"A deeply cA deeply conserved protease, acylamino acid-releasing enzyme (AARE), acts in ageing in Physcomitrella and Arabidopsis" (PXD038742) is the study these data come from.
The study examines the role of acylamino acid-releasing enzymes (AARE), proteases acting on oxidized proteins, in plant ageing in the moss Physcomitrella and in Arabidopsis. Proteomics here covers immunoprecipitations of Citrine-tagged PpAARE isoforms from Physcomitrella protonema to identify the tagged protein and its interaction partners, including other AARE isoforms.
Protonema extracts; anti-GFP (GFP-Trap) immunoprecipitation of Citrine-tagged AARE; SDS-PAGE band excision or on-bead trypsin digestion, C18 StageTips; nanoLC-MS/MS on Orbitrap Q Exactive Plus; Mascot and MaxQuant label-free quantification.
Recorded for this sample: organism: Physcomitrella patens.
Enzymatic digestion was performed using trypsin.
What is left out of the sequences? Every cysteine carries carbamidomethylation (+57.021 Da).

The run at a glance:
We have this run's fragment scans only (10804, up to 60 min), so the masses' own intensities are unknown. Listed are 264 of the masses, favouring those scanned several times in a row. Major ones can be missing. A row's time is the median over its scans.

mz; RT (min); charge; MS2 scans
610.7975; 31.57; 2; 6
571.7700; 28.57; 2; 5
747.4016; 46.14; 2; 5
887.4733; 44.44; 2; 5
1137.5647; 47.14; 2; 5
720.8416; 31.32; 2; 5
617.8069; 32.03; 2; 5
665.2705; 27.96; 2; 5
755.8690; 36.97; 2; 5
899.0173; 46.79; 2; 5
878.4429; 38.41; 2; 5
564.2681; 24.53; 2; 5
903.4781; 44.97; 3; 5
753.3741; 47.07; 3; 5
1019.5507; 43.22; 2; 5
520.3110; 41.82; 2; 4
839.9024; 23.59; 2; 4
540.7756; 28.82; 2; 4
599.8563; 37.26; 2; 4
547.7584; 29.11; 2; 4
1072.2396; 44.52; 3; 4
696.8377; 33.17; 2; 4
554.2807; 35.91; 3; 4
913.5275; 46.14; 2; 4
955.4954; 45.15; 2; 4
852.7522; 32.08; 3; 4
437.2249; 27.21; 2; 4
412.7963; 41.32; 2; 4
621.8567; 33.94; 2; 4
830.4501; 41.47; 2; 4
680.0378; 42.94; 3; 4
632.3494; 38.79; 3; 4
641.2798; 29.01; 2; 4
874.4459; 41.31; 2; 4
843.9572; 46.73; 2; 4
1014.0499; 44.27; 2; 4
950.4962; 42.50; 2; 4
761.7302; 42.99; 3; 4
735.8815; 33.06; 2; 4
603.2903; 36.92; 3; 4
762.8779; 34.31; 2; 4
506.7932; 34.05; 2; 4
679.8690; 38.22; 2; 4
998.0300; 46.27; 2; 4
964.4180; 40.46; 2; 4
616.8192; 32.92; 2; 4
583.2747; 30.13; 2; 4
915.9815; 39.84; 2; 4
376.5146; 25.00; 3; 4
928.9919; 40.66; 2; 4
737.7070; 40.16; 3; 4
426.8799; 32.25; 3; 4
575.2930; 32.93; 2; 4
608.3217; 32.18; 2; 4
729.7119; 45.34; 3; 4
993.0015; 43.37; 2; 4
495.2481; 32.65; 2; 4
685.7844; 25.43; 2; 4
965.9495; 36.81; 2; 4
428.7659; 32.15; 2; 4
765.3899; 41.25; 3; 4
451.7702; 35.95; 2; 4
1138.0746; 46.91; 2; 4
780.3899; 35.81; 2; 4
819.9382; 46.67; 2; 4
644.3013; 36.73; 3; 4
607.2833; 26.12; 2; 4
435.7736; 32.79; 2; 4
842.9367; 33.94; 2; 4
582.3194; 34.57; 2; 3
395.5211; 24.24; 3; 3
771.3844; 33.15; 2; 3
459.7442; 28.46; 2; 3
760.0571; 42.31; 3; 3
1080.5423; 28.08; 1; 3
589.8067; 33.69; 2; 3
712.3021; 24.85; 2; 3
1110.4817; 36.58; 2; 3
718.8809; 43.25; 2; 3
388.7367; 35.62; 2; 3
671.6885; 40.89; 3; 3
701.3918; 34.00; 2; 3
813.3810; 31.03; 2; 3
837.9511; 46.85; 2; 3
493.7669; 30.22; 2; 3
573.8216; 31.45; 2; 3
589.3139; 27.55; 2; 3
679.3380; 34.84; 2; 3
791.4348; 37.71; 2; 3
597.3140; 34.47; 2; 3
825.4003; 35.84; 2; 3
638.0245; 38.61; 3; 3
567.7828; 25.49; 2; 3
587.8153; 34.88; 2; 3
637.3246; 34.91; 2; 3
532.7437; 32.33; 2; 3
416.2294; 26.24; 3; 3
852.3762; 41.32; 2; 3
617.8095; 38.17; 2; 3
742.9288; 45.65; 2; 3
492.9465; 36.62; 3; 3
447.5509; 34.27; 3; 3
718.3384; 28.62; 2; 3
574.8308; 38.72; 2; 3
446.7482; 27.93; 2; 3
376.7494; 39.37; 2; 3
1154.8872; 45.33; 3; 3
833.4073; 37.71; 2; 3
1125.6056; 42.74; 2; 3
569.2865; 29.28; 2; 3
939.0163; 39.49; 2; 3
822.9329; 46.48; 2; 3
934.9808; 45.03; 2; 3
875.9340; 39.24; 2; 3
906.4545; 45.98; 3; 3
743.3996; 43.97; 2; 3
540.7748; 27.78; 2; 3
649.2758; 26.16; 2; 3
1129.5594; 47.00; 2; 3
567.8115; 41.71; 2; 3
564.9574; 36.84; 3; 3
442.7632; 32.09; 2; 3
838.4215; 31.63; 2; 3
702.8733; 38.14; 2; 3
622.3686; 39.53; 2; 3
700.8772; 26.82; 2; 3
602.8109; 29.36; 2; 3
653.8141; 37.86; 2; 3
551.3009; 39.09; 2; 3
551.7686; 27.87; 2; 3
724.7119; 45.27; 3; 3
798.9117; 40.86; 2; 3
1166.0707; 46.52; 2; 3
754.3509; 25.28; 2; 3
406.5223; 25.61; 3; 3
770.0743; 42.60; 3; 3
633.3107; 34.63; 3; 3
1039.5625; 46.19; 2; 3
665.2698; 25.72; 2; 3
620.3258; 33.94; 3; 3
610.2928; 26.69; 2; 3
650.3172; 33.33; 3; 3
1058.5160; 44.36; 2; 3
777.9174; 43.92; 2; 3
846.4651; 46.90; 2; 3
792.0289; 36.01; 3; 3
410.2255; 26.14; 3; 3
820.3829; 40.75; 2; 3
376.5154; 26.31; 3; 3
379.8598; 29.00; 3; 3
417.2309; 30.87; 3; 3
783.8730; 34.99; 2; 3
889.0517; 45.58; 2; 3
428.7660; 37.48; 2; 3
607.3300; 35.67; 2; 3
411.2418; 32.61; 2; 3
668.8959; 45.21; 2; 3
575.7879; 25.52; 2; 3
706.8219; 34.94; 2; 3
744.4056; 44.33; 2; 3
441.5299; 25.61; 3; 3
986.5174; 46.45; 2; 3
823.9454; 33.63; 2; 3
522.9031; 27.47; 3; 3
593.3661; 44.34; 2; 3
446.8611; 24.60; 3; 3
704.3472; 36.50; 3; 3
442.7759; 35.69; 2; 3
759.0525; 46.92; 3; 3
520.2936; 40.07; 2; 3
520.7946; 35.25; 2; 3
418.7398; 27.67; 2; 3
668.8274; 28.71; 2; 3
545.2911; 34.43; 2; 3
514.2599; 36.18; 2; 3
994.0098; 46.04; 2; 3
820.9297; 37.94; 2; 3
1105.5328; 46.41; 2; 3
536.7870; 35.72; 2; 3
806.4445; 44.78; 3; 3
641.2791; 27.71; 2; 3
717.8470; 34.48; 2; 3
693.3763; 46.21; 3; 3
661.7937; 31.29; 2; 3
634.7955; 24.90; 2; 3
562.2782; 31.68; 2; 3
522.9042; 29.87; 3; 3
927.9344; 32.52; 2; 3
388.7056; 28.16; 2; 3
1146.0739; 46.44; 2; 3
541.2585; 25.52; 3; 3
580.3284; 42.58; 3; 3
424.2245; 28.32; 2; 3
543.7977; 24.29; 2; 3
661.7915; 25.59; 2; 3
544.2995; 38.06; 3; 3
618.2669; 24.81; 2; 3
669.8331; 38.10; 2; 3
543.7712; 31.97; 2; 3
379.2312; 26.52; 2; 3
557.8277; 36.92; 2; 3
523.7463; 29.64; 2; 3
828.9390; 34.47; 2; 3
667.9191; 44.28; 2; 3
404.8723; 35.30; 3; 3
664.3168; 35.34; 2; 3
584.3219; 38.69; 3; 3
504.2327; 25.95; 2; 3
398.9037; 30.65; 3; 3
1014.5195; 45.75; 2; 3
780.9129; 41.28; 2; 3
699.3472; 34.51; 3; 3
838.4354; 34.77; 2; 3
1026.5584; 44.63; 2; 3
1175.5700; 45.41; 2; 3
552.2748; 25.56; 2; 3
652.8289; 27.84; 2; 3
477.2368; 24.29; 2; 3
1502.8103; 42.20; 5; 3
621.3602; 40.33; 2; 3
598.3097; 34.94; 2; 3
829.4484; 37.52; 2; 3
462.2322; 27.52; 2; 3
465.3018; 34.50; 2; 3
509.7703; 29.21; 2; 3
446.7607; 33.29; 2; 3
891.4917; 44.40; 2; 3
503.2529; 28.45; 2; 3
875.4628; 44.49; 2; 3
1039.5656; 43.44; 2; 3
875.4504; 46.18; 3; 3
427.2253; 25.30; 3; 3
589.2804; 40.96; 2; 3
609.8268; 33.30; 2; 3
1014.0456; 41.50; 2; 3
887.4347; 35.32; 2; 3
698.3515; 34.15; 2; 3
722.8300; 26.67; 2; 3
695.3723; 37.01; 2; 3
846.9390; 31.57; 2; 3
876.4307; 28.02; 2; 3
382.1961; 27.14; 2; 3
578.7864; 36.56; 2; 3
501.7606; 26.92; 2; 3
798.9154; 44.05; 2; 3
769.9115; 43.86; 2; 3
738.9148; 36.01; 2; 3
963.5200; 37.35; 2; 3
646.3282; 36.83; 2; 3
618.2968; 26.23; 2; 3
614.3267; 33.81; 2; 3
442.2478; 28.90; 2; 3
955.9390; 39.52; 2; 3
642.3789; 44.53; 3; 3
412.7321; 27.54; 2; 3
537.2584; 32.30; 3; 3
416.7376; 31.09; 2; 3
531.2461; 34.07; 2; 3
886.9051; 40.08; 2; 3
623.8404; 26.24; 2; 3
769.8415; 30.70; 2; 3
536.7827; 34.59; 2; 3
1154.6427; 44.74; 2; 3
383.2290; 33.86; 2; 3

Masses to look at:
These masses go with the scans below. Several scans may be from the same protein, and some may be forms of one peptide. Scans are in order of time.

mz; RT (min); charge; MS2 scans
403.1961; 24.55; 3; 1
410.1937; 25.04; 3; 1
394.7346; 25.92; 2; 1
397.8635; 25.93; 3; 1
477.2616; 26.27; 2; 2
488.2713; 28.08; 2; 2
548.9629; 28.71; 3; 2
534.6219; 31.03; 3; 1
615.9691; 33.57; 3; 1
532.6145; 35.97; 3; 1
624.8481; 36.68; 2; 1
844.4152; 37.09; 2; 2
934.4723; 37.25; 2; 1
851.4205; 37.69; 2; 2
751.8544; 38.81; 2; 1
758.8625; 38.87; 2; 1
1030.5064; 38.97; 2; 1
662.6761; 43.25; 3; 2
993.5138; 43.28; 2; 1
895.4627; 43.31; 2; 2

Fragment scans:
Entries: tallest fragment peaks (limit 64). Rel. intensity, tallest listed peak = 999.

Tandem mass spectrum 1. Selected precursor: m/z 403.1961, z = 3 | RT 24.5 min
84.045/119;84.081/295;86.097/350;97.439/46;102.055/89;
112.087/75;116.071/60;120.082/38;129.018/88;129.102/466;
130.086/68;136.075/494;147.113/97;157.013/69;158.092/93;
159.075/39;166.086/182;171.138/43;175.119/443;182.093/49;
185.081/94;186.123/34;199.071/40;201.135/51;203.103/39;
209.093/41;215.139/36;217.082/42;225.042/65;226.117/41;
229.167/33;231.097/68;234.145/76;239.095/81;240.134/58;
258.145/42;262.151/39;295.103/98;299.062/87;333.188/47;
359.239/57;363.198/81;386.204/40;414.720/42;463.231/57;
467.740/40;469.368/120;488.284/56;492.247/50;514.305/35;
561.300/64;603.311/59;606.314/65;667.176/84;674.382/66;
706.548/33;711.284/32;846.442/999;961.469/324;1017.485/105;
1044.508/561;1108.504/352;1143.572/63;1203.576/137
Sequence: VM[+15.9949]DSRDEAIR
Confidence: very likely
Protein: ATP synthase subunit b', chloroplastic (LOC112283476, A0A2K1KGT6, Physcomitrium patens)
What each peak is:
| m/z | ion |
|---|---|
| 846.442 | y7 |
| 1044.508 | y9-CH4SO |
| 175.119 | y1 |
| 1108.504 | y9 |
| 86.097 | imm(L/I) |
| 961.469 | y8 |
| 84.045 | imm(E-H2O) |
| 158.092 | y1-NH3 |
| 102.055 | imm(E) |
| 112.087 | imm(R-NH3) |
| 603.311 | y5 |
| 359.239 | y3 |
| 488.284 | y4 |
| 414.720 | y7-H2O^2 |

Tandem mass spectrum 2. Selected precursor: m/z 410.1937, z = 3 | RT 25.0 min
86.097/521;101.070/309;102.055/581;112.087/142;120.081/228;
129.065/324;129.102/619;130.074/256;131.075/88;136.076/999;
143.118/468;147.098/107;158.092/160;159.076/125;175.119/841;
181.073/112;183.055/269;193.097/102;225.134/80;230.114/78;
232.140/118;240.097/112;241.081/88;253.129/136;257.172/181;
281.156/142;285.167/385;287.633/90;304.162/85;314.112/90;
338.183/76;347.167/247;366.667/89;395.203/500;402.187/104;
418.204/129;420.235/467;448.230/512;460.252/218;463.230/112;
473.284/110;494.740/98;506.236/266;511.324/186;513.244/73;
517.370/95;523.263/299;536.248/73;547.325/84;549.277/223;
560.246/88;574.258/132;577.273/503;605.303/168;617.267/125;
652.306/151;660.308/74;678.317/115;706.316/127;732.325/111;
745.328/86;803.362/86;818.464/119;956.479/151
Sequence: RGAYEEQGYR
Confidence: near certain
Protein: Uncharacterized protein (LOC112280399, A0A7I4DE27, Physcomitrium patens)
What each peak is:
| m/z | ion |
|---|---|
| 136.076 | imm(Y) |
| 175.119 | y1 |
| 102.055 | imm(E) |
| 448.230 | b4 |
| 577.273 | b5 |
| 395.203 | y3 |
| 420.235 | a4 |
| 285.167 | b3 |
| 101.070 | imm(Q) |
| 523.263 | y4 |
| 506.236 | y4-NH3 |
| 549.277 | a5 |
| 257.172 | a3 |
| 158.092 | y1-NH3 |
| 652.306 | y5 |
| 112.087 | imm(R-NH3) |
| 706.316 | b6 |
| 678.317 | a6 |
| 560.246 | b5-NH3 |
| 338.183 | y2 |

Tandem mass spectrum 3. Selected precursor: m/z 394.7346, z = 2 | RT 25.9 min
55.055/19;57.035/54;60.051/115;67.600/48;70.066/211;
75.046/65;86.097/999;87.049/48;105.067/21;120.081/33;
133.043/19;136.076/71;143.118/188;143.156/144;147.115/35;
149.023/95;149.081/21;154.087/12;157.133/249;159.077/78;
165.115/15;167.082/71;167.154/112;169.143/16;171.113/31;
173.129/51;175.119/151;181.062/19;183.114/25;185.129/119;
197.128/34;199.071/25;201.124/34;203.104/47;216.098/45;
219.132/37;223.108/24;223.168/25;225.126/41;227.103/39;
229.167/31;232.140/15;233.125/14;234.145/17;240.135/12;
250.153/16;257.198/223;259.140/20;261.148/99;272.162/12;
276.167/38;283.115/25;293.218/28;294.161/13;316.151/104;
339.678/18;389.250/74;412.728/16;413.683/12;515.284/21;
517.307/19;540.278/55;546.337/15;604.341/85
Sequence: LASQITR
Confidence: near certain
Protein: Uncharacterized protein (LOC112280399, A0A7I4DE27, Physcomitrium patens)
What each peak is:
| m/z | ion |
|---|---|
| 86.097 | imm(L/I) |
| 157.133 | a2 |
| 175.119 | y1 |
| 185.129 | b2 |
| 604.341 | y5 |
| 159.077 | internal-AS |
| 389.250 | y3 |
| 216.098 | internal-SQ |
| 276.167 | y2 |
| 259.140 | y2-NH3 |
| 517.307 | y4 |
| 250.153 | y4-H2O^2 |
| 294.161 | y5-NH3^2 |
| 272.162 | b3 |

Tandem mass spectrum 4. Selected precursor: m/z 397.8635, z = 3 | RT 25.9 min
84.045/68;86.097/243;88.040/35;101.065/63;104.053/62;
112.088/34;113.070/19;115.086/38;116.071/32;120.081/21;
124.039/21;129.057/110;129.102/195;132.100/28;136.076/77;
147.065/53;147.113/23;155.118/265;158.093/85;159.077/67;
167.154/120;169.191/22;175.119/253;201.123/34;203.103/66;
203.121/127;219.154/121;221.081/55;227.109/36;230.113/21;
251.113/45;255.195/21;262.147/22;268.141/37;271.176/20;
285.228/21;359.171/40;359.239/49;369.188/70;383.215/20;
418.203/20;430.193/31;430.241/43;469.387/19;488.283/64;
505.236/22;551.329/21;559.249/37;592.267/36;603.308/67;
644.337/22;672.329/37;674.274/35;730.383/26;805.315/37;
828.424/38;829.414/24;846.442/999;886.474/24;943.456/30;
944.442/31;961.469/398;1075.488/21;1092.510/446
Against scan 1, this peptide measures about 16.00 Da lighter. Shared peaks include that scan's y1, y3, y4, y5, y7 and y8. Moved by the same mass: that scan's y9 to 1092.510.
Sequence: VMDSRDEAIR
Confidence: near certain
Protein: ATP synthase subunit b', chloroplastic (LOC112283476, A0A2K1KGT6, Physcomitrium patens)
What each peak is:
| m/z | ion |
|---|---|
| 846.442 | y7 |
| 1092.510 | y9 |
| 961.469 | y8 |
| 175.119 | y1 |
| 86.097 | imm(L/I) |
| 203.121 | a2 |
| 158.093 | y1-NH3 |
| 84.045 | imm(E-H2O) |
| 603.308 | y5 |
| 488.283 | y4 |
| 104.053 | imm(M) |
| 359.239 | y3 |
| 828.424 | y7-H2O |
| 88.040 | imm(D) |
| 112.088 | imm(R-NH3) |
| 944.442 | y8-NH3 |
| 943.456 | y8-H2O |
| 829.414 | y7-NH3 |
| 1075.488 | y9-NH3 |
| 271.176 | y2-NH3 |

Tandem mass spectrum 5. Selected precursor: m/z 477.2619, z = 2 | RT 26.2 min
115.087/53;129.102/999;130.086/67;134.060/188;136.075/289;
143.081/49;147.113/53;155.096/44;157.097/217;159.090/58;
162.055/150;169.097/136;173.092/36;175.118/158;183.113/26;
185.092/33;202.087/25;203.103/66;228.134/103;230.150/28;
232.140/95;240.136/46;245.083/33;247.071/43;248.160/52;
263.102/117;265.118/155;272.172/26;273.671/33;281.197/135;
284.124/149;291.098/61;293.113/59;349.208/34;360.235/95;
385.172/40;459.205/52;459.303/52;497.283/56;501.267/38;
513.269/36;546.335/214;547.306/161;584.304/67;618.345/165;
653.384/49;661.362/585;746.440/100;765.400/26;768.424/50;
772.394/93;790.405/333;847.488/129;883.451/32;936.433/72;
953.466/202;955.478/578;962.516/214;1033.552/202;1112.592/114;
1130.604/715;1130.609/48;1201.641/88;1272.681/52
Sequence: no reliable match

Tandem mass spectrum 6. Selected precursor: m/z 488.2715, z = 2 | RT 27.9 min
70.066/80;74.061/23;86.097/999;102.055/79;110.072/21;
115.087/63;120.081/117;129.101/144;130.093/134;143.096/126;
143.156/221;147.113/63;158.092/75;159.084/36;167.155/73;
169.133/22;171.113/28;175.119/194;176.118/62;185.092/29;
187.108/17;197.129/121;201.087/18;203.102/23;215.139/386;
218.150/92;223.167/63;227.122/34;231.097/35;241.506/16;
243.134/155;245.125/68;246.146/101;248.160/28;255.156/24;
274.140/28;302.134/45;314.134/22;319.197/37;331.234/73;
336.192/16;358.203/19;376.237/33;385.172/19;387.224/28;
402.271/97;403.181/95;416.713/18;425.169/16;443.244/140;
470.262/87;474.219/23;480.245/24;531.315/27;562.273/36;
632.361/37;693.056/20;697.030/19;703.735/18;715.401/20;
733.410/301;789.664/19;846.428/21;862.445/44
Sequence: IETTEALAK
Confidence: near certain
Protein: ATP synthase subunit b', chloroplastic (LOC112283476, A0A2K1KGT6, Physcomitrium patens)
What each peak is:
| m/z | ion |
|---|---|
| 86.097 | imm(L/I) |
| 215.139 | a2 |
| 733.410 | y7 |
| 243.134 | b2 |
| 129.101 | y1-H2O |
| 402.271 | y4 |
| 403.181 | internal-TTEA |
| 218.150 | y2 |
| 102.055 | imm(E) |
| 331.234 | y3 |
| 147.113 | y1 |
| 302.134 | internal-TEA |
| 862.445 | y8 |
| 632.361 | y6 |
| 231.097 | internal-ET |
| 185.092 | internal-TT-H2O |
| 531.315 | y5 |
| 74.061 | imm(T) |
| 203.102 | internal-TT |
| 715.401 | y7-H2O |
| 358.203 | y7-H2O^2 |
| 201.087 | internal-EA |

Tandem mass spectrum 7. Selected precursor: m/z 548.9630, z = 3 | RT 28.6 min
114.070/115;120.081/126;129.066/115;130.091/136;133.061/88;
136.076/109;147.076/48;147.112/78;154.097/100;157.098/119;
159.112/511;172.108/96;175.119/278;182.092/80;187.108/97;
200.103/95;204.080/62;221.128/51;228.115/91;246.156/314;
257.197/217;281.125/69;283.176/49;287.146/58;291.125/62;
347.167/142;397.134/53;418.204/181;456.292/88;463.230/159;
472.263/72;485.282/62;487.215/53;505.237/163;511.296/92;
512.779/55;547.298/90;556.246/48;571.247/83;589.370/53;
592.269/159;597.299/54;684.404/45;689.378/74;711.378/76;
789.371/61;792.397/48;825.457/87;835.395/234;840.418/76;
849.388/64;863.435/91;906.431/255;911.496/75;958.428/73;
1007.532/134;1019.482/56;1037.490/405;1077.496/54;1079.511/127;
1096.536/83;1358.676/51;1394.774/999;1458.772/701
Sequence: SVPVRKDDEVM[+15.9949]VVR
Confidence: toss-up
Protein: KOW domain-containing protein (LOC112291008, A0A2K1JJ93, Physcomitrium patens), if the peptide is right
What each peak is:
| m/z | ion |
|---|---|
| 1394.774 | y12-CH4SO |
| 1458.772 | y12 |
| 159.112 | a2 |
| 175.119 | y1 |
| 187.108 | b2 |
| 863.435 | y7 |
| 456.292 | y4-CH4SO |
| 684.404 | y6-CH4SO |

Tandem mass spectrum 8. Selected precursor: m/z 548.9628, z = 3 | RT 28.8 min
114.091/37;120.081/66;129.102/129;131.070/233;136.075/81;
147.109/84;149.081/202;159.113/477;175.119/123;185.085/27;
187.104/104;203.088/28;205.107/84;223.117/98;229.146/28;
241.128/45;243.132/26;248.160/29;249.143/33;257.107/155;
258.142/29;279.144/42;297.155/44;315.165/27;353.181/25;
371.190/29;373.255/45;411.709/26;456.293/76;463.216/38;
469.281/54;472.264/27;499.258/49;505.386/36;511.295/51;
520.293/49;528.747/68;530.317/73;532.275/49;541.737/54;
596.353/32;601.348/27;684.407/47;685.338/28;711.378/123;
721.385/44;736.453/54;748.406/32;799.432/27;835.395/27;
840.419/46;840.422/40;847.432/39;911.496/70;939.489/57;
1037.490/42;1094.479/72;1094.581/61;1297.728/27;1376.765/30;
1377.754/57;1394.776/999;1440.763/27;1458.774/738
Sequence: SVPVRKDDEVM[+15.9949]VVR
Confidence: very likely
Protein: KOW domain-containing protein (LOC112291008, A0A2K1JJ93, Physcomitrium patens)
What each peak is:
| m/z | ion |
|---|---|
| 1394.776 | y12-CH4SO |
| 1458.774 | y12 |
| 159.113 | a2 |
| 175.119 | y1 |
| 711.378 | internal-PVRKDD |
| 456.293 | y4-CH4SO |
| 520.293 | y4 |
| 684.407 | y6-CH4SO |
| 373.255 | y3 |
| 721.385 | y12-NH3^2 |
| 748.406 | y6 |
| 596.353 | internal-PVRKD |
| 799.432 | y7-CH4SO |
| 1440.763 | y12-H2O |
| 1297.728 | y11-CH4SO |

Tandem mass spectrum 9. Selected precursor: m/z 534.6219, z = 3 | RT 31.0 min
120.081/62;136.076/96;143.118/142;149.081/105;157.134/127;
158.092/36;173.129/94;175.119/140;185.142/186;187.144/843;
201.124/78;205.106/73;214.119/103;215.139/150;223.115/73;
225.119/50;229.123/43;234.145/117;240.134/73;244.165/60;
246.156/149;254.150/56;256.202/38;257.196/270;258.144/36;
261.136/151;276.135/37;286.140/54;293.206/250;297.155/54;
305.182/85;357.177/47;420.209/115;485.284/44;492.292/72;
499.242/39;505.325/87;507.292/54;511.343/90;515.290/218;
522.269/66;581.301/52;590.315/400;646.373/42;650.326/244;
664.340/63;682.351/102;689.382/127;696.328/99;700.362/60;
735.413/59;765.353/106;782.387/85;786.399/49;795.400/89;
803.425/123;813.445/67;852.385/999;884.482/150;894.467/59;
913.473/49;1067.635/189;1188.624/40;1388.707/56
Sequence: EKVNGATVNVGIDASK
Confidence: near certain
Protein: KOW domain-containing protein (LOC112291008, A0A2K1JJ93, Physcomitrium patens)
What each peak is:
| m/z | ion |
|---|---|
| 590.315 | y6 |
| 884.482 | y9-H2O |
| 689.382 | y7 |
| 803.425 | y8 |
| 234.145 | y2 |
| 420.209 | y4 |
| 682.351 | b7-H2O |
| 305.182 | y3 |
| 240.134 | b2-H2O |
| 664.340 | y14-NH3^2 |
| 700.362 | b7 |
| 286.140 | internal-GID |
| 581.301 | b6-H2O |
| 913.473 | b9 |
| 786.399 | y8-NH3 |
| 357.177 | internal-GIDA |
| 258.144 | b2 |
Looks chimeric with: TLSDQFEAR [z=2] - y1 175.119, b2 215.139, y2 246.156, y4 522.269, y5 650.326, y6 765.353, y7 852.385

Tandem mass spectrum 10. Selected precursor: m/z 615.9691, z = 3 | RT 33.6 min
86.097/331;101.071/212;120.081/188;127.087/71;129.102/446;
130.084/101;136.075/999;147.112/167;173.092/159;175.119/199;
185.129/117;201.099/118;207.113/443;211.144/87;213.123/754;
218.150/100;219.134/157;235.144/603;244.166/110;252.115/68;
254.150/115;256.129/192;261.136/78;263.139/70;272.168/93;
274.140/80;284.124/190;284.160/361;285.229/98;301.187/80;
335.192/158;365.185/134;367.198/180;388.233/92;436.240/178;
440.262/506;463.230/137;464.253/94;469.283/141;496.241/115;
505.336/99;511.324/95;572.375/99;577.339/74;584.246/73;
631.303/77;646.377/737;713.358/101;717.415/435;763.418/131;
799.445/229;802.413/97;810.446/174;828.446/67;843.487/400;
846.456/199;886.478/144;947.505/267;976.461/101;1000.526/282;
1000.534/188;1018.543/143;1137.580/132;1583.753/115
Sequence: YVGPEYHNSPYVPAPR
Confidence: near certain
Protein: Uncharacterized protein (LOC112280399, A0A7I4DE27, Physcomitrium patens)
What each peak is:
| m/z | ion |
|---|---|
| 136.075 | imm(Y) |
| 235.144 | a2 |
| 440.262 | y4 |
| 1000.526 | y9 |
| 799.445 | y7 |
| 175.119 | y1 |
| 284.124 | internal-GPE |
| 886.478 | y8 |
| 1137.580 | y10 |
| 254.150 | internal-VGP |
| 1583.753 | y14 |
| 272.168 | y2 |
| 263.139 | b2 |

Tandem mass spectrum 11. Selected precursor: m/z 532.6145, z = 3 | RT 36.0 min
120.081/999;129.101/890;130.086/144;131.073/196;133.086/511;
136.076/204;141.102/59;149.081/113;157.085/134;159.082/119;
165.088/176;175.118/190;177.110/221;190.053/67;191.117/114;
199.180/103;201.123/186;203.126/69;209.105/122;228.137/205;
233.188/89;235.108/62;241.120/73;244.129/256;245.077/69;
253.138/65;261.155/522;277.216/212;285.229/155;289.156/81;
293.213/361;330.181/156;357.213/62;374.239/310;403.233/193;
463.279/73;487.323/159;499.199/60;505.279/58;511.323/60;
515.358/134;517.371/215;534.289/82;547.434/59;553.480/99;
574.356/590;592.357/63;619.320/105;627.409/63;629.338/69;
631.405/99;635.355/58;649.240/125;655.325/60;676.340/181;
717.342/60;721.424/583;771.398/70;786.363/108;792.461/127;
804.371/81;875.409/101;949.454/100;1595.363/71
Sequence: VKDETGSSAFSLINK
Confidence: near certain
Protein: Uncharacterized protein (LOC112280399, A0A7I4DE27, Physcomitrium patens)
What each peak is:
| m/z | ion |
|---|---|
| 120.081 | imm(F) |
| 129.101 | y1-H2O |
| 574.356 | y5 |
| 721.424 | y6 |
| 261.155 | y2 |
| 374.239 | y3 |
| 244.129 | y2-NH3 |
| 487.323 | y4 |
| 130.086 | y1-NH3 |
| 792.461 | y7 |
| 786.363 | b8-H2O |
| 875.409 | b9 |
| 804.371 | b8 |
| 357.213 | y3-NH3 |
| 717.342 | b7 |

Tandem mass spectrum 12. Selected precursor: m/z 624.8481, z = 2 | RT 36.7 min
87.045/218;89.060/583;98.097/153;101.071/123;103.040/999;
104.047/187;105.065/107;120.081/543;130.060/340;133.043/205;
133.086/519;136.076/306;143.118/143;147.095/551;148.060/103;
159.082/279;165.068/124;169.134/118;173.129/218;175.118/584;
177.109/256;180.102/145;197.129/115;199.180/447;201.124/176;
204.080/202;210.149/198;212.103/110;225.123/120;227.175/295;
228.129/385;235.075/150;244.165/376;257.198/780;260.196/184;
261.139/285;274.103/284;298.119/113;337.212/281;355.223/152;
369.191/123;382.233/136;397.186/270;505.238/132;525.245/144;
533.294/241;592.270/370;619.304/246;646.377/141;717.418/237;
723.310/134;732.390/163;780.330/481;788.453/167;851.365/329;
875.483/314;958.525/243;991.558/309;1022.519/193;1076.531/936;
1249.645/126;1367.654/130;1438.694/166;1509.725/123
Sequence: ILM[+15.9949]SAALSADLK
Confidence: very likely
Protein: KOW domain-containing protein (LOC112291008, A0A2K1JJ93, Physcomitrium patens)
What each peak is:
| m/z | ion |
|---|---|
| 199.180 | a2 |
| 875.483 | y9 |
| 227.175 | b2 |
| 958.525 | y10-CH4SO |
| 533.294 | y5 |
| 717.418 | y7 |
| 1022.519 | y10 |
| 260.196 | y2 |
| 788.453 | y8 |
| 646.377 | y6 |

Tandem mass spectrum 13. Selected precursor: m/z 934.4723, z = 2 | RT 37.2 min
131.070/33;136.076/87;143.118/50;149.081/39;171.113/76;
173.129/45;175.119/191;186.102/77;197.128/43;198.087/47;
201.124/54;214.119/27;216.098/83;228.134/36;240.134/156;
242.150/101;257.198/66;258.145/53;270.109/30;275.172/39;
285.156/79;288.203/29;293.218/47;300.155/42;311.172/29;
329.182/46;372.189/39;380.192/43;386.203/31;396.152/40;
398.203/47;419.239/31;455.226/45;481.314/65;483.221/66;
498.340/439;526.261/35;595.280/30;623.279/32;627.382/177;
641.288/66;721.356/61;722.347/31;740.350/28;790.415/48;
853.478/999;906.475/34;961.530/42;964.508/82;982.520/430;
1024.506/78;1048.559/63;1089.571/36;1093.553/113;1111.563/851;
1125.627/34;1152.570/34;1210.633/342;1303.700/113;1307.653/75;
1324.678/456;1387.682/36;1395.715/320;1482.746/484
Sequence: GSLQSANVEEPEEPLLR
Confidence: near certain
Protein: GRF-type domain-containing protein (LOC112272806, A0A2K1IXG7, Physcomitrium patens)
What each peak is:
| m/z | ion |
|---|---|
| 853.478 | y7 |
| 1111.563 | y9 |
| 1482.746 | y13 |
| 1324.678 | y11 |
| 498.340 | y4 |
| 982.520 | y8 |
| 1210.633 | y10 |
| 1395.715 | y12 |
| 175.119 | y1 |
| 627.382 | y5 |
| 240.134 | b3-H2O |
| 1093.553 | y9-H2O |
| 242.150 | internal-LQ |
| 216.098 | internal-QS |
| 964.508 | y8-H2O |
| 285.156 | internal-ANV |
| 1307.653 | y11-NH3 |
| 641.288 | b7-NH3 |
| 481.314 | y4-NH3 |
| 201.124 | internal-SL |
| 258.145 | b3 |
| 198.087 | internal-QS-H2O |
| 329.182 | internal-SLQ |
| 173.129 | internal-SL-CO |
| 455.226 | b5-H2O |
| 372.189 | internal-SANV |
| 526.261 | b6-H2O |
| 386.203 | b4 |
| 311.172 | internal-SLQ-H2O |
| 288.203 | y2 |
| 214.119 | internal-NV |

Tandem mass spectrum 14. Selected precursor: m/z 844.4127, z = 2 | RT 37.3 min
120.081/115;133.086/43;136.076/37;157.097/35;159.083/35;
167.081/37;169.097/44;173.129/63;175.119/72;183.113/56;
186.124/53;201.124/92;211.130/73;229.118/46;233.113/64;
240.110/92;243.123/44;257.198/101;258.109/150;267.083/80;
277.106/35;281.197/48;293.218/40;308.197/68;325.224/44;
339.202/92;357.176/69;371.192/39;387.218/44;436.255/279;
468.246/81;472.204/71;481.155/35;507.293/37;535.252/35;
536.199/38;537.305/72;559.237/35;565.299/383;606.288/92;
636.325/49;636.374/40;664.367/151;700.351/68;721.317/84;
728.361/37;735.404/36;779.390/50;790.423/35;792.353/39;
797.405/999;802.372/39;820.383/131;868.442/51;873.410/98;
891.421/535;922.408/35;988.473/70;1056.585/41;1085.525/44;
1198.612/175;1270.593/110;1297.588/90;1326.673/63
Sequence: GKFSDADVAPPLQEVD
Confidence: near certain
Protein: a variant or close relative of KOW domain-containing protein (LOC112291008, A0A2K1JJ93, Physcomitrium patens)
What each peak is:
| m/z | ion |
|---|---|
| 797.405 | y7 |
| 891.421 | b9 |
| 565.299 | internal-PPLQE |
| 436.255 | internal-PPLQ |
| 1198.612 | b12 |
| 664.367 | internal-PPLQEV |
| 258.109 | internal-QE |
| 820.383 | b8 |
| 120.081 | imm(F) |
| 873.410 | b9-H2O |
| 201.124 | internal-EV-CO |
| 606.288 | b6 |
| 339.202 | internal-PLQ |
| 721.317 | b7 |
| 468.246 | internal-PLQE |
| 472.204 | y4-H2O |
| 988.473 | b10 |
| 357.176 | internal-QEV |
| 700.351 | y6 |
| 308.197 | internal-PPL |
| 233.113 | y2 |
| 1326.673 | b13 |
| 186.124 | b2 |
| 868.442 | y8 |
| 779.390 | y7-H2O |
| 229.118 | internal-EV |
| 1085.525 | b11 |
| 169.097 | b2-NH3 |
| 802.372 | b8-H2O |
| 371.192 | internal-LQE |
| 728.361 | b14^2 |
| 535.252 | b5 |

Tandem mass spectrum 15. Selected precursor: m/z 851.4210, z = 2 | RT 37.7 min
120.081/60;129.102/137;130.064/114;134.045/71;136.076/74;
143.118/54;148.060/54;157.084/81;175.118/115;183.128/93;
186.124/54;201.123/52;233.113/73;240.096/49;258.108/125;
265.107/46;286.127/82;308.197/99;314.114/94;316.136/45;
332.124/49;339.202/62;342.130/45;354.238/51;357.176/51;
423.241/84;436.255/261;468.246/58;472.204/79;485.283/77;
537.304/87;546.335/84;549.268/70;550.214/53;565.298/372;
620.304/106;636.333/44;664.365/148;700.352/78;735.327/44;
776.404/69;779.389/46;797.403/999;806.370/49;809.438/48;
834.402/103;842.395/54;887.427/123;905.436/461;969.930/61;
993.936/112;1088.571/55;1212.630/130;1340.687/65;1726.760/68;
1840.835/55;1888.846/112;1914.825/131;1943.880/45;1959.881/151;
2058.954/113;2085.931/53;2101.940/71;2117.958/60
Sequence: GKFTDADVAPPLQEVD
Confidence: near certain
Protein: KOW domain-containing protein (LOC112291008, A0A2K1JJ93, Physcomitrium patens)
What each peak is:
| m/z | ion |
|---|---|
| 797.403 | y7 |
| 905.436 | b9 |
| 565.298 | internal-PPLQE |
| 436.255 | internal-PPLQ |
| 664.365 | internal-PPLQEV |
| 1212.630 | b12 |
| 887.427 | b9-H2O |
| 620.304 | b6 |
| 834.402 | b8 |
| 308.197 | internal-PPL |
| 472.204 | y4-H2O |
| 700.352 | y6 |
| 233.113 | y2 |
| 134.045 | y1 |
| 549.268 | b5 |
| 1340.687 | b13 |
| 339.202 | internal-PLQ |
| 120.081 | imm(F) |
| 468.246 | internal-PLQE |
| 186.124 | b2 |
| 357.176 | internal-QEV |
| 779.389 | y7-H2O |
| 735.327 | b7 |

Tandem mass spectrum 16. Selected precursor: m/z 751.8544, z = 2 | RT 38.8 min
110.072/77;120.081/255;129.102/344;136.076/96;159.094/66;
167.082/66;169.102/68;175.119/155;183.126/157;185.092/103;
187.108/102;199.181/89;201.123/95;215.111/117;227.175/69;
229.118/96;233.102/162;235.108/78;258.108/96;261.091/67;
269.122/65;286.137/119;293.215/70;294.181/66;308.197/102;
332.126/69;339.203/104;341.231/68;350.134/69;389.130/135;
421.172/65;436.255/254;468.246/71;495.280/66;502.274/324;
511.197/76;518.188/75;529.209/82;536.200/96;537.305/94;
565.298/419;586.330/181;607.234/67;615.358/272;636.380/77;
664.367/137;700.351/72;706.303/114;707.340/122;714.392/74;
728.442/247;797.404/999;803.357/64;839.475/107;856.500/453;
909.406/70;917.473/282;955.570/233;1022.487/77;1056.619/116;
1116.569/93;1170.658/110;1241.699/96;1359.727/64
Compared with scan 14, the neutral mass is about 185.12 Da lighter. Recurring here: scan 14's y6 and y7. Moved by the same mass: scan 14's b5 to 350.134 (b3 here), b6 to 421.172 (b4 here), b7 to 536.200 (b5 here), b9 to 706.303 (b7 here), b10 to 803.357 (b8 here).
Sequence: FSDADVAPPLQEVD
Confidence: very likely
Protein: a variant or close relative of KOW domain-containing protein (LOC112291008, A0A2K1JJ93, Physcomitrium patens)
What each peak is:
| m/z | ion |
|---|---|
| 797.404 | y7 |
| 565.298 | internal-PPLQE |
| 120.081 | imm(F) |
| 436.255 | internal-PPLQ |
| 664.367 | internal-PPLQEV |
| 389.130 | internal-SDAD |
| 706.303 | b7 |
| 339.203 | internal-PLQ |
| 308.197 | internal-PPL |
| 536.200 | b5 |
| 235.108 | b2 |
| 518.188 | b5-H2O |
| 700.351 | y6 |
| 468.246 | internal-PLQE |
| 350.134 | b3 |
| 332.126 | b3-H2O |
| 421.172 | b4 |
| 803.357 | b8 |

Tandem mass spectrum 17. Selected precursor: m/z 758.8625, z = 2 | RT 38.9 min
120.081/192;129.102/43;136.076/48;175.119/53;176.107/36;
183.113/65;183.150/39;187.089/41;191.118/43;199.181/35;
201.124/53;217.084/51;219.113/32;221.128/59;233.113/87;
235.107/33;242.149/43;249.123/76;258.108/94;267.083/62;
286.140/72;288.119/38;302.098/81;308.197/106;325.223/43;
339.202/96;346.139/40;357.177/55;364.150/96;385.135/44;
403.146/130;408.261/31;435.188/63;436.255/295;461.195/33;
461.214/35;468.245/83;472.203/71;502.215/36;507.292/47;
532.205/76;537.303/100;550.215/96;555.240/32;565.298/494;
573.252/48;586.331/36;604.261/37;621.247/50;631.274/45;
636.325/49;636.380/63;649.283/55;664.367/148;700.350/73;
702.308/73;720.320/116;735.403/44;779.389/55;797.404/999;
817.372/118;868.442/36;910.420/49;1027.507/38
Against scan 15, this peptide measures about 185.12 Da lighter. The peaks in common include scan 15's y2, y6 and y7. Moved by the same mass: that scan's b5 to 364.150 (b3 here), b6 to 435.188 (b4 here), b7 to 550.215 (b5 here), b8 to 649.283 (b6 here), b9 to 720.320 (b7 here).
Sequence: FTDADVAPPLQEVD
Confidence: near certain
Protein: KOW domain-containing protein (LOC112291008, A0A2K1JJ93, Physcomitrium patens)
What each peak is:
| m/z | ion |
|---|---|
| 797.404 | y7 |
| 565.298 | internal-PPLQE |
| 436.255 | internal-PPLQ |
| 120.081 | imm(F) |
| 664.367 | internal-PPLQEV |
| 403.146 | internal-TDAD |
| 817.372 | b8 |
| 720.320 | b7 |
| 308.197 | internal-PPL |
| 364.150 | b3 |
| 550.215 | b5 |
| 339.202 | internal-PLQ |
| 258.108 | internal-QE |
| 233.113 | y2 |
| 468.245 | internal-PLQE |
| 302.098 | internal-DAD |
| 532.205 | b5-H2O |
| 249.123 | b2 |
| 700.350 | y6 |
| 702.308 | b7-H2O |
| 286.140 | internal-ADV |
| 472.203 | y4-H2O |
| 435.188 | b4 |
| 221.128 | a2 |
| 779.389 | y7-H2O |
| 357.177 | internal-QEV |
| 649.283 | b6 |
| 217.084 | internal-TD |
| 631.274 | b6-H2O |
| 242.149 | internal-LQ |
| 346.139 | b3-H2O |
| 1027.507 | b10 |
| 288.119 | internal-TDA |
| 868.442 | y8 |

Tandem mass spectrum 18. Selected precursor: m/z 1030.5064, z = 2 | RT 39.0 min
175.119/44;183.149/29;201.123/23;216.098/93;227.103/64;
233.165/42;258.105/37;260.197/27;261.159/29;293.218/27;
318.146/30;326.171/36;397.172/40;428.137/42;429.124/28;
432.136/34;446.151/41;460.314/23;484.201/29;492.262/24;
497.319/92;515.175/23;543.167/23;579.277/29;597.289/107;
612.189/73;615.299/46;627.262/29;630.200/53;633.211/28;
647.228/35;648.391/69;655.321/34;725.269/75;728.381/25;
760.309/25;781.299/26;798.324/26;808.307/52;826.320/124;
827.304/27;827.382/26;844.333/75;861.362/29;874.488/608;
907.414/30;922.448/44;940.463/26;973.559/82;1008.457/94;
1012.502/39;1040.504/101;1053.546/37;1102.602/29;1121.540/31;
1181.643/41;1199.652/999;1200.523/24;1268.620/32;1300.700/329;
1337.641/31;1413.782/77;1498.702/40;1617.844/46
Sequence: NTDDNSLTPEVPESTSILK
Confidence: near certain
Protein: GRF-type domain-containing protein (LOC112272806, A0A2K1IXG7, Physcomitrium patens)
What each peak is:
| m/z | ion |
|---|---|
| 1199.652 | y11 |
| 874.488 | y8 |
| 1300.700 | y12 |
| 216.098 | b2 |
| 973.559 | y9 |
| 1413.782 | y13 |
| 844.333 | b8-NH3 |
| 648.391 | y6 |
| 227.103 | internal-PE |
| 630.200 | b6-NH3 |
| 615.299 | internal-PESTSI |
| 428.137 | b4-H2O |
| 1181.643 | y11-H2O |
| 446.151 | b4 |
| 326.171 | internal-PEV |
| 647.228 | b6 |
| 432.136 | internal-DDNS |
| 861.362 | b8 |
| 1102.602 | y10 |
| 429.124 | b4-NH3 |
| 260.197 | y2 |
| 760.309 | b7 |
| 201.123 | internal-SL |
| 460.314 | y4 |
| 543.167 | b5-NH3 |

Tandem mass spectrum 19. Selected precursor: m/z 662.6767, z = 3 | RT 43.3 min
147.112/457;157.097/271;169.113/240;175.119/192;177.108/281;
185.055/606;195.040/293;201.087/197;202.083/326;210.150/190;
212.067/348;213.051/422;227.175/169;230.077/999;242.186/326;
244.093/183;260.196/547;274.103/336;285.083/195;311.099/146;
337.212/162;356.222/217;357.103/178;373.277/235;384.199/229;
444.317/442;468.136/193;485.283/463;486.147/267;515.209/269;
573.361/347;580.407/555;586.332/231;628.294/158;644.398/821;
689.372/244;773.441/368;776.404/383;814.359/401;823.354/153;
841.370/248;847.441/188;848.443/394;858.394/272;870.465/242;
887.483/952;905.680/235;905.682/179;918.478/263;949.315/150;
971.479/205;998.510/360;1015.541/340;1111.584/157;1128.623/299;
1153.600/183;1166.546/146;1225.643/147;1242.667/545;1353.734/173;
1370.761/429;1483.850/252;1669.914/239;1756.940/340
Sequence: DNSGEIKNLQNEAEAILK
Confidence: near certain
Protein: ATP synthase subunit b', chloroplastic (LOC112283476, A0A2K1KGT6, Physcomitrium patens)
What each peak is:
| m/z | ion |
|---|---|
| 230.077 | b2 |
| 887.483 | y8 |
| 644.398 | y6 |
| 260.196 | y2 |
| 1242.667 | y11 |
| 147.112 | y1 |
| 444.317 | y4 |
| 1370.761 | y12 |
| 213.051 | b2-NH3 |
| 773.441 | y7 |
| 998.510 | y9-NH3 |
| 212.067 | b2-H2O |
| 573.361 | y5 |
| 1756.940 | y16 |
| 1015.541 | y9 |
| 274.103 | internal-SGE |
| 202.083 | a2 |
| 242.186 | y2-H2O |
| 1128.623 | y10 |
| 858.394 | b8 |
| 486.147 | b5-NH3 |
| 1483.850 | y13 |
| 841.370 | b8-NH3 |
| 1669.914 | y15 |
| 373.277 | y3 |
| 971.479 | b9 |
| 201.087 | internal-EA |
| 244.093 | internal-NE |
| 357.103 | b4-NH3 |
| 1353.734 | y12-NH3 |
| 227.175 | internal-IL |
| 1225.643 | y11-NH3 |

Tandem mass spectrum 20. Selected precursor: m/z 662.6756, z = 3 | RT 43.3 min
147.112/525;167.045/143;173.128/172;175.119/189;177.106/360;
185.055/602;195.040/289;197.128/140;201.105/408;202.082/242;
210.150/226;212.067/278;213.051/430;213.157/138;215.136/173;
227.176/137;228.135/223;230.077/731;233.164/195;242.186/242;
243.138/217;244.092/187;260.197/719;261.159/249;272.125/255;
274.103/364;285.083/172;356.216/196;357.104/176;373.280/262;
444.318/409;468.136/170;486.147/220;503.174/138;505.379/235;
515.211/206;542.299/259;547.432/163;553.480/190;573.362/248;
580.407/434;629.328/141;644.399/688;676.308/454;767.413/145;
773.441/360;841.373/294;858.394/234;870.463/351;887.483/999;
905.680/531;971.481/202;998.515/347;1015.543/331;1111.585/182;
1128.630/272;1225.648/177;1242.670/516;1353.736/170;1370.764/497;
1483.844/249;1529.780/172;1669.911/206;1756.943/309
The same precursor as scan 19 and at about the same time. Shared peaks include scan 19's y8, y9, y10, y11, y12, y13, y15 and y16.
Sequence: DNSGEIKNLQNEAEAILK
Confidence: near certain
Protein: ATP synthase subunit b', chloroplastic (LOC112283476, A0A2K1KGT6, Physcomitrium patens)
What each peak is:
| m/z | ion |
|---|---|
| 887.483 | y8 |
| 230.077 | b2 |
| 260.197 | y2 |
| 644.399 | y6 |
| 147.112 | y1 |
| 1242.670 | y11 |
| 1370.764 | y12 |
| 213.051 | b2-NH3 |
| 444.318 | y4 |
| 274.103 | internal-SGE |
| 773.441 | y7 |
| 870.463 | y8-NH3 |
| 998.515 | y9-NH3 |
| 1015.543 | y9 |
| 1756.943 | y16 |
| 841.373 | b8-NH3 |
| 212.067 | b2-H2O |
| 1128.630 | y10 |
| 373.280 | y3 |
| 272.125 | internal-AEA |
| 1483.844 | y13 |
| 573.362 | y5 |
| 202.082 | a2 |
| 242.186 | y2-H2O |
| 858.394 | b8 |
| 228.135 | internal-NL |
| 486.147 | b5-NH3 |
| 1669.911 | y15 |
| 971.481 | b9 |
| 244.092 | internal-NE |
| 1225.648 | y11-NH3 |
| 357.104 | b4-NH3 |
| 1353.736 | y12-NH3 |
| 503.174 | b5 |
| 227.176 | internal-IL |

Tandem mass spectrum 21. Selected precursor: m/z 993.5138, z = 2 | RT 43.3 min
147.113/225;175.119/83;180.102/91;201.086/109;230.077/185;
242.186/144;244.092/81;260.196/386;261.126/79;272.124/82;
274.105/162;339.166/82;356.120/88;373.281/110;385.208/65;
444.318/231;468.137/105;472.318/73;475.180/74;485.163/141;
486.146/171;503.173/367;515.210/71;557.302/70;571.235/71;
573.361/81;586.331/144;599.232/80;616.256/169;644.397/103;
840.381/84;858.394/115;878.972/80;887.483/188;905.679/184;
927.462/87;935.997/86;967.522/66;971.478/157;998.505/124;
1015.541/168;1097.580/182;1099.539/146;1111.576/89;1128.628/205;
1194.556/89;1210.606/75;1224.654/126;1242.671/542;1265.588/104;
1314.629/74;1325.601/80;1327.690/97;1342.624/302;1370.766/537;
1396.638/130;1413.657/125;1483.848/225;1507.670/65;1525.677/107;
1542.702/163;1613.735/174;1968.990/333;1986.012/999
The same neutral mass as scan 19, at another charge and at about the same time. Shared peaks include that scan's y5, y6, y8, y9, y10, y11, y12 and y13.
Sequence: DNSGEIKNLQNEAEAILK
Confidence: near certain
Protein: ATP synthase subunit b', chloroplastic (LOC112283476, A0A2K1KGT6, Physcomitrium patens)
What each peak is:
| m/z | ion |
|---|---|
| 1986.012 | parent |
| 1242.671 | y11 |
| 1370.766 | y12 |
| 260.196 | y2 |
| 503.173 | b5 |
| 1342.624 | b12 |
| 444.318 | y4 |
| 147.113 | y1 |
| 1483.848 | y13 |
| 1128.628 | y10 |
| 887.483 | y8 |
| 230.077 | b2 |
| 1613.735 | b15 |
| 486.146 | b5-NH3 |
| 616.256 | b6 |
| 1015.541 | y9 |
| 1542.702 | b14 |
| 274.105 | internal-SGE |
| 971.478 | b9 |
| 1099.539 | b10 |
| 242.186 | y2-H2O |
| 485.163 | b5-H2O |
| 1396.638 | b13-NH3 |
| 1224.654 | y11-H2O |
| 1413.657 | b13 |
| 858.394 | b8 |
| 373.281 | y3 |
| 201.086 | internal-EA |
| 1525.677 | b14-NH3 |
| 644.397 | y6 |
| 356.120 | b4-H2O |
| 935.997 | y17^2 |
| 840.381 | b8-H2O |
| 272.124 | internal-AEA |
| 244.092 | internal-NE |
| 573.361 | y5 |
| 878.972 | y16^2 |
| 1325.601 | b12-NH3 |
| 599.232 | b6-NH3 |
| 475.180 | a5 |
| 1314.629 | a12 |
| 385.208 | internal-AEAI |

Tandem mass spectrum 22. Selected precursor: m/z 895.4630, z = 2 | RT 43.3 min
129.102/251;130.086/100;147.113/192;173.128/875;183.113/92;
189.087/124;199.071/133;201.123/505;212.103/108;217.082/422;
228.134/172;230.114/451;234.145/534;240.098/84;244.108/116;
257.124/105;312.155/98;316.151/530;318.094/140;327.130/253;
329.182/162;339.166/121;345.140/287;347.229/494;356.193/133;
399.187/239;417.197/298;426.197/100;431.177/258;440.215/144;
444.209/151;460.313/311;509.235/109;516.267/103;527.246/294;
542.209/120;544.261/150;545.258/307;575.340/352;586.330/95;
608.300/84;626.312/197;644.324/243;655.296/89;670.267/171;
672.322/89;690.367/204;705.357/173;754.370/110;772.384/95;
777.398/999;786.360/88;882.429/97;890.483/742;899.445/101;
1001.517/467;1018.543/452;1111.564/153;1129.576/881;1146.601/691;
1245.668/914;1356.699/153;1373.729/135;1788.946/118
Sequence: SLDTQVQQLSDDILSK
Confidence: near certain
Protein: a variant or close relative of ATP synthase subunit b', chloroplastic (LOC112283476, A0A2K1KGT6, Physcomitrium patens)
What each peak is:
| m/z | ion |
|---|---|
| 777.398 | y7 |
| 1245.668 | y11 |
| 1129.576 | y10-NH3 |
| 173.128 | a2 |
| 890.483 | y8 |
| 1146.601 | y10 |
| 234.145 | y2 |
| 316.151 | b3 |
| 201.123 | b2 |
| 347.229 | y3 |
| 1001.517 | y9-NH3 |
| 1018.543 | y9 |
| 230.114 | internal-TQ |
| 217.082 | internal-DT |
| 575.340 | y5 |
| 460.313 | y4 |
| 545.258 | b5 |
| 417.197 | b4 |
| 527.246 | b5-H2O |
| 345.140 | internal-DTQ |
| 431.177 | internal-LSDD |
| 327.130 | internal-DTQ-H2O |
| 129.102 | y1-H2O |
| 644.324 | b6 |
| 399.187 | b4-H2O |
| 690.367 | y6 |
| 626.312 | b6-H2O |
| 147.113 | y1 |
| 228.134 | internal-QV |
| 329.182 | internal-TQV |
| 1356.699 | y12-NH3 |
| 444.209 | internal-DTQV |
| 318.094 | internal-SDD |
| 1373.729 | y12 |
| 199.071 | internal-DT-H2O |
| 356.193 | internal-QVQ |
| 189.087 | internal-DT-CO |
| 754.370 | b7-H2O |
| 212.103 | internal-TQ-H2O |
| 257.124 | internal-QQ |
| 130.086 | y1-NH3 |
| 882.429 | b8-H2O |
| 772.384 | b7 |
| 183.113 | b2-H2O |

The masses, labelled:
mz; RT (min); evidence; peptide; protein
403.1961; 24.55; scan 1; VM[+15.9949]DSRDEAIR; ATP synthase subunit b', chloroplastic (A0A2K1KGT6)
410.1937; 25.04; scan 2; RGAYEEQGYR; Uncharacterized protein (A0A7I4DE27)
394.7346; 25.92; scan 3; LASQITR; Uncharacterized protein (A0A7I4DE27)
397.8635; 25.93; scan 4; VMDSRDEAIR; ATP synthase subunit b', chloroplastic (A0A2K1KGT6)
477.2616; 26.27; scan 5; unassigned; -
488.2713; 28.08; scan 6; IETTEALAK; ATP synthase subunit b', chloroplastic (A0A2K1KGT6)
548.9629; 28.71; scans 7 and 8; SVPVRKDDEVM[+15.9949]VVR; KOW domain-containing protein (A0A2K1JJ93)
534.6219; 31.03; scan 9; EKVNGATVNVGIDASK; KOW domain-containing protein (A0A2K1JJ93)
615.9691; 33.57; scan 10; YVGPEYHNSPYVPAPR; Uncharacterized protein (A0A7I4DE27)
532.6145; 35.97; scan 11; VKDETGSSAFSLINK; Uncharacterized protein (A0A7I4DE27)
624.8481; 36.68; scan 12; ILM[+15.9949]SAALSADLK; KOW domain-containing protein (A0A2K1JJ93)
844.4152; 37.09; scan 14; GKFSDADVAPPLQEVD; a variant or close relative of KOW domain-containing protein (A0A2K1JJ93)
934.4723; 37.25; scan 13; GSLQSANVEEPEEPLLR; GRF-type domain-containing protein (A0A2K1IXG7)
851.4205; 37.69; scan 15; GKFTDADVAPPLQEVD; KOW domain-containing protein (A0A2K1JJ93)
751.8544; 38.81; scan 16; FSDADVAPPLQEVD; a variant or close relative of KOW domain-containing protein (A0A2K1JJ93)
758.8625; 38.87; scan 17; FTDADVAPPLQEVD; KOW domain-containing protein (A0A2K1JJ93)
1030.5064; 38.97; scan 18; NTDDNSLTPEVPESTSILK; GRF-type domain-containing protein (A0A2K1IXG7)
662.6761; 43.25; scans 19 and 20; DNSGEIKNLQNEAEAILK; ATP synthase subunit b', chloroplastic (A0A2K1KGT6)
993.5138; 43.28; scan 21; DNSGEIKNLQNEAEAILK; ATP synthase subunit b', chloroplastic (A0A2K1KGT6)
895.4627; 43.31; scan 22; SLDTQVQQLSDDILSK; a variant or close relative of ATP synthase subunit b', chloroplastic (A0A2K1KGT6)

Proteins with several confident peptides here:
- Scans 1, 4, 6, 19, 20, 21 and 22: 4 peptides of ATP synthase subunit b', chloroplastic (LOC112283476, A0A2K1KGT6, Physcomitrium patens) or of its close relatives.
- Scans 2, 3, 10 and 11: 4 peptides of Uncharacterized protein (LOC112280399, A0A7I4DE27, Physcomitrium patens). These scans cover residues 70-79, 91-106, 171-185 and 232-238 of its 293 residues.
- Scans 8, 9, 12, 14, 15, 16 and 17: 7 peptides of KOW domain-containing protein (LOC112291008, A0A2K1JJ93, Physcomitrium patens) or of its close relatives. Scan 7 may belong here too.
- Scans 13 and 18: 2 peptides of GRF-type domain-containing protein (LOC112272806, A0A2K1IXG7, Physcomitrium patens). These scans cover residues 217-233 and 506-524 of its 1870 residues.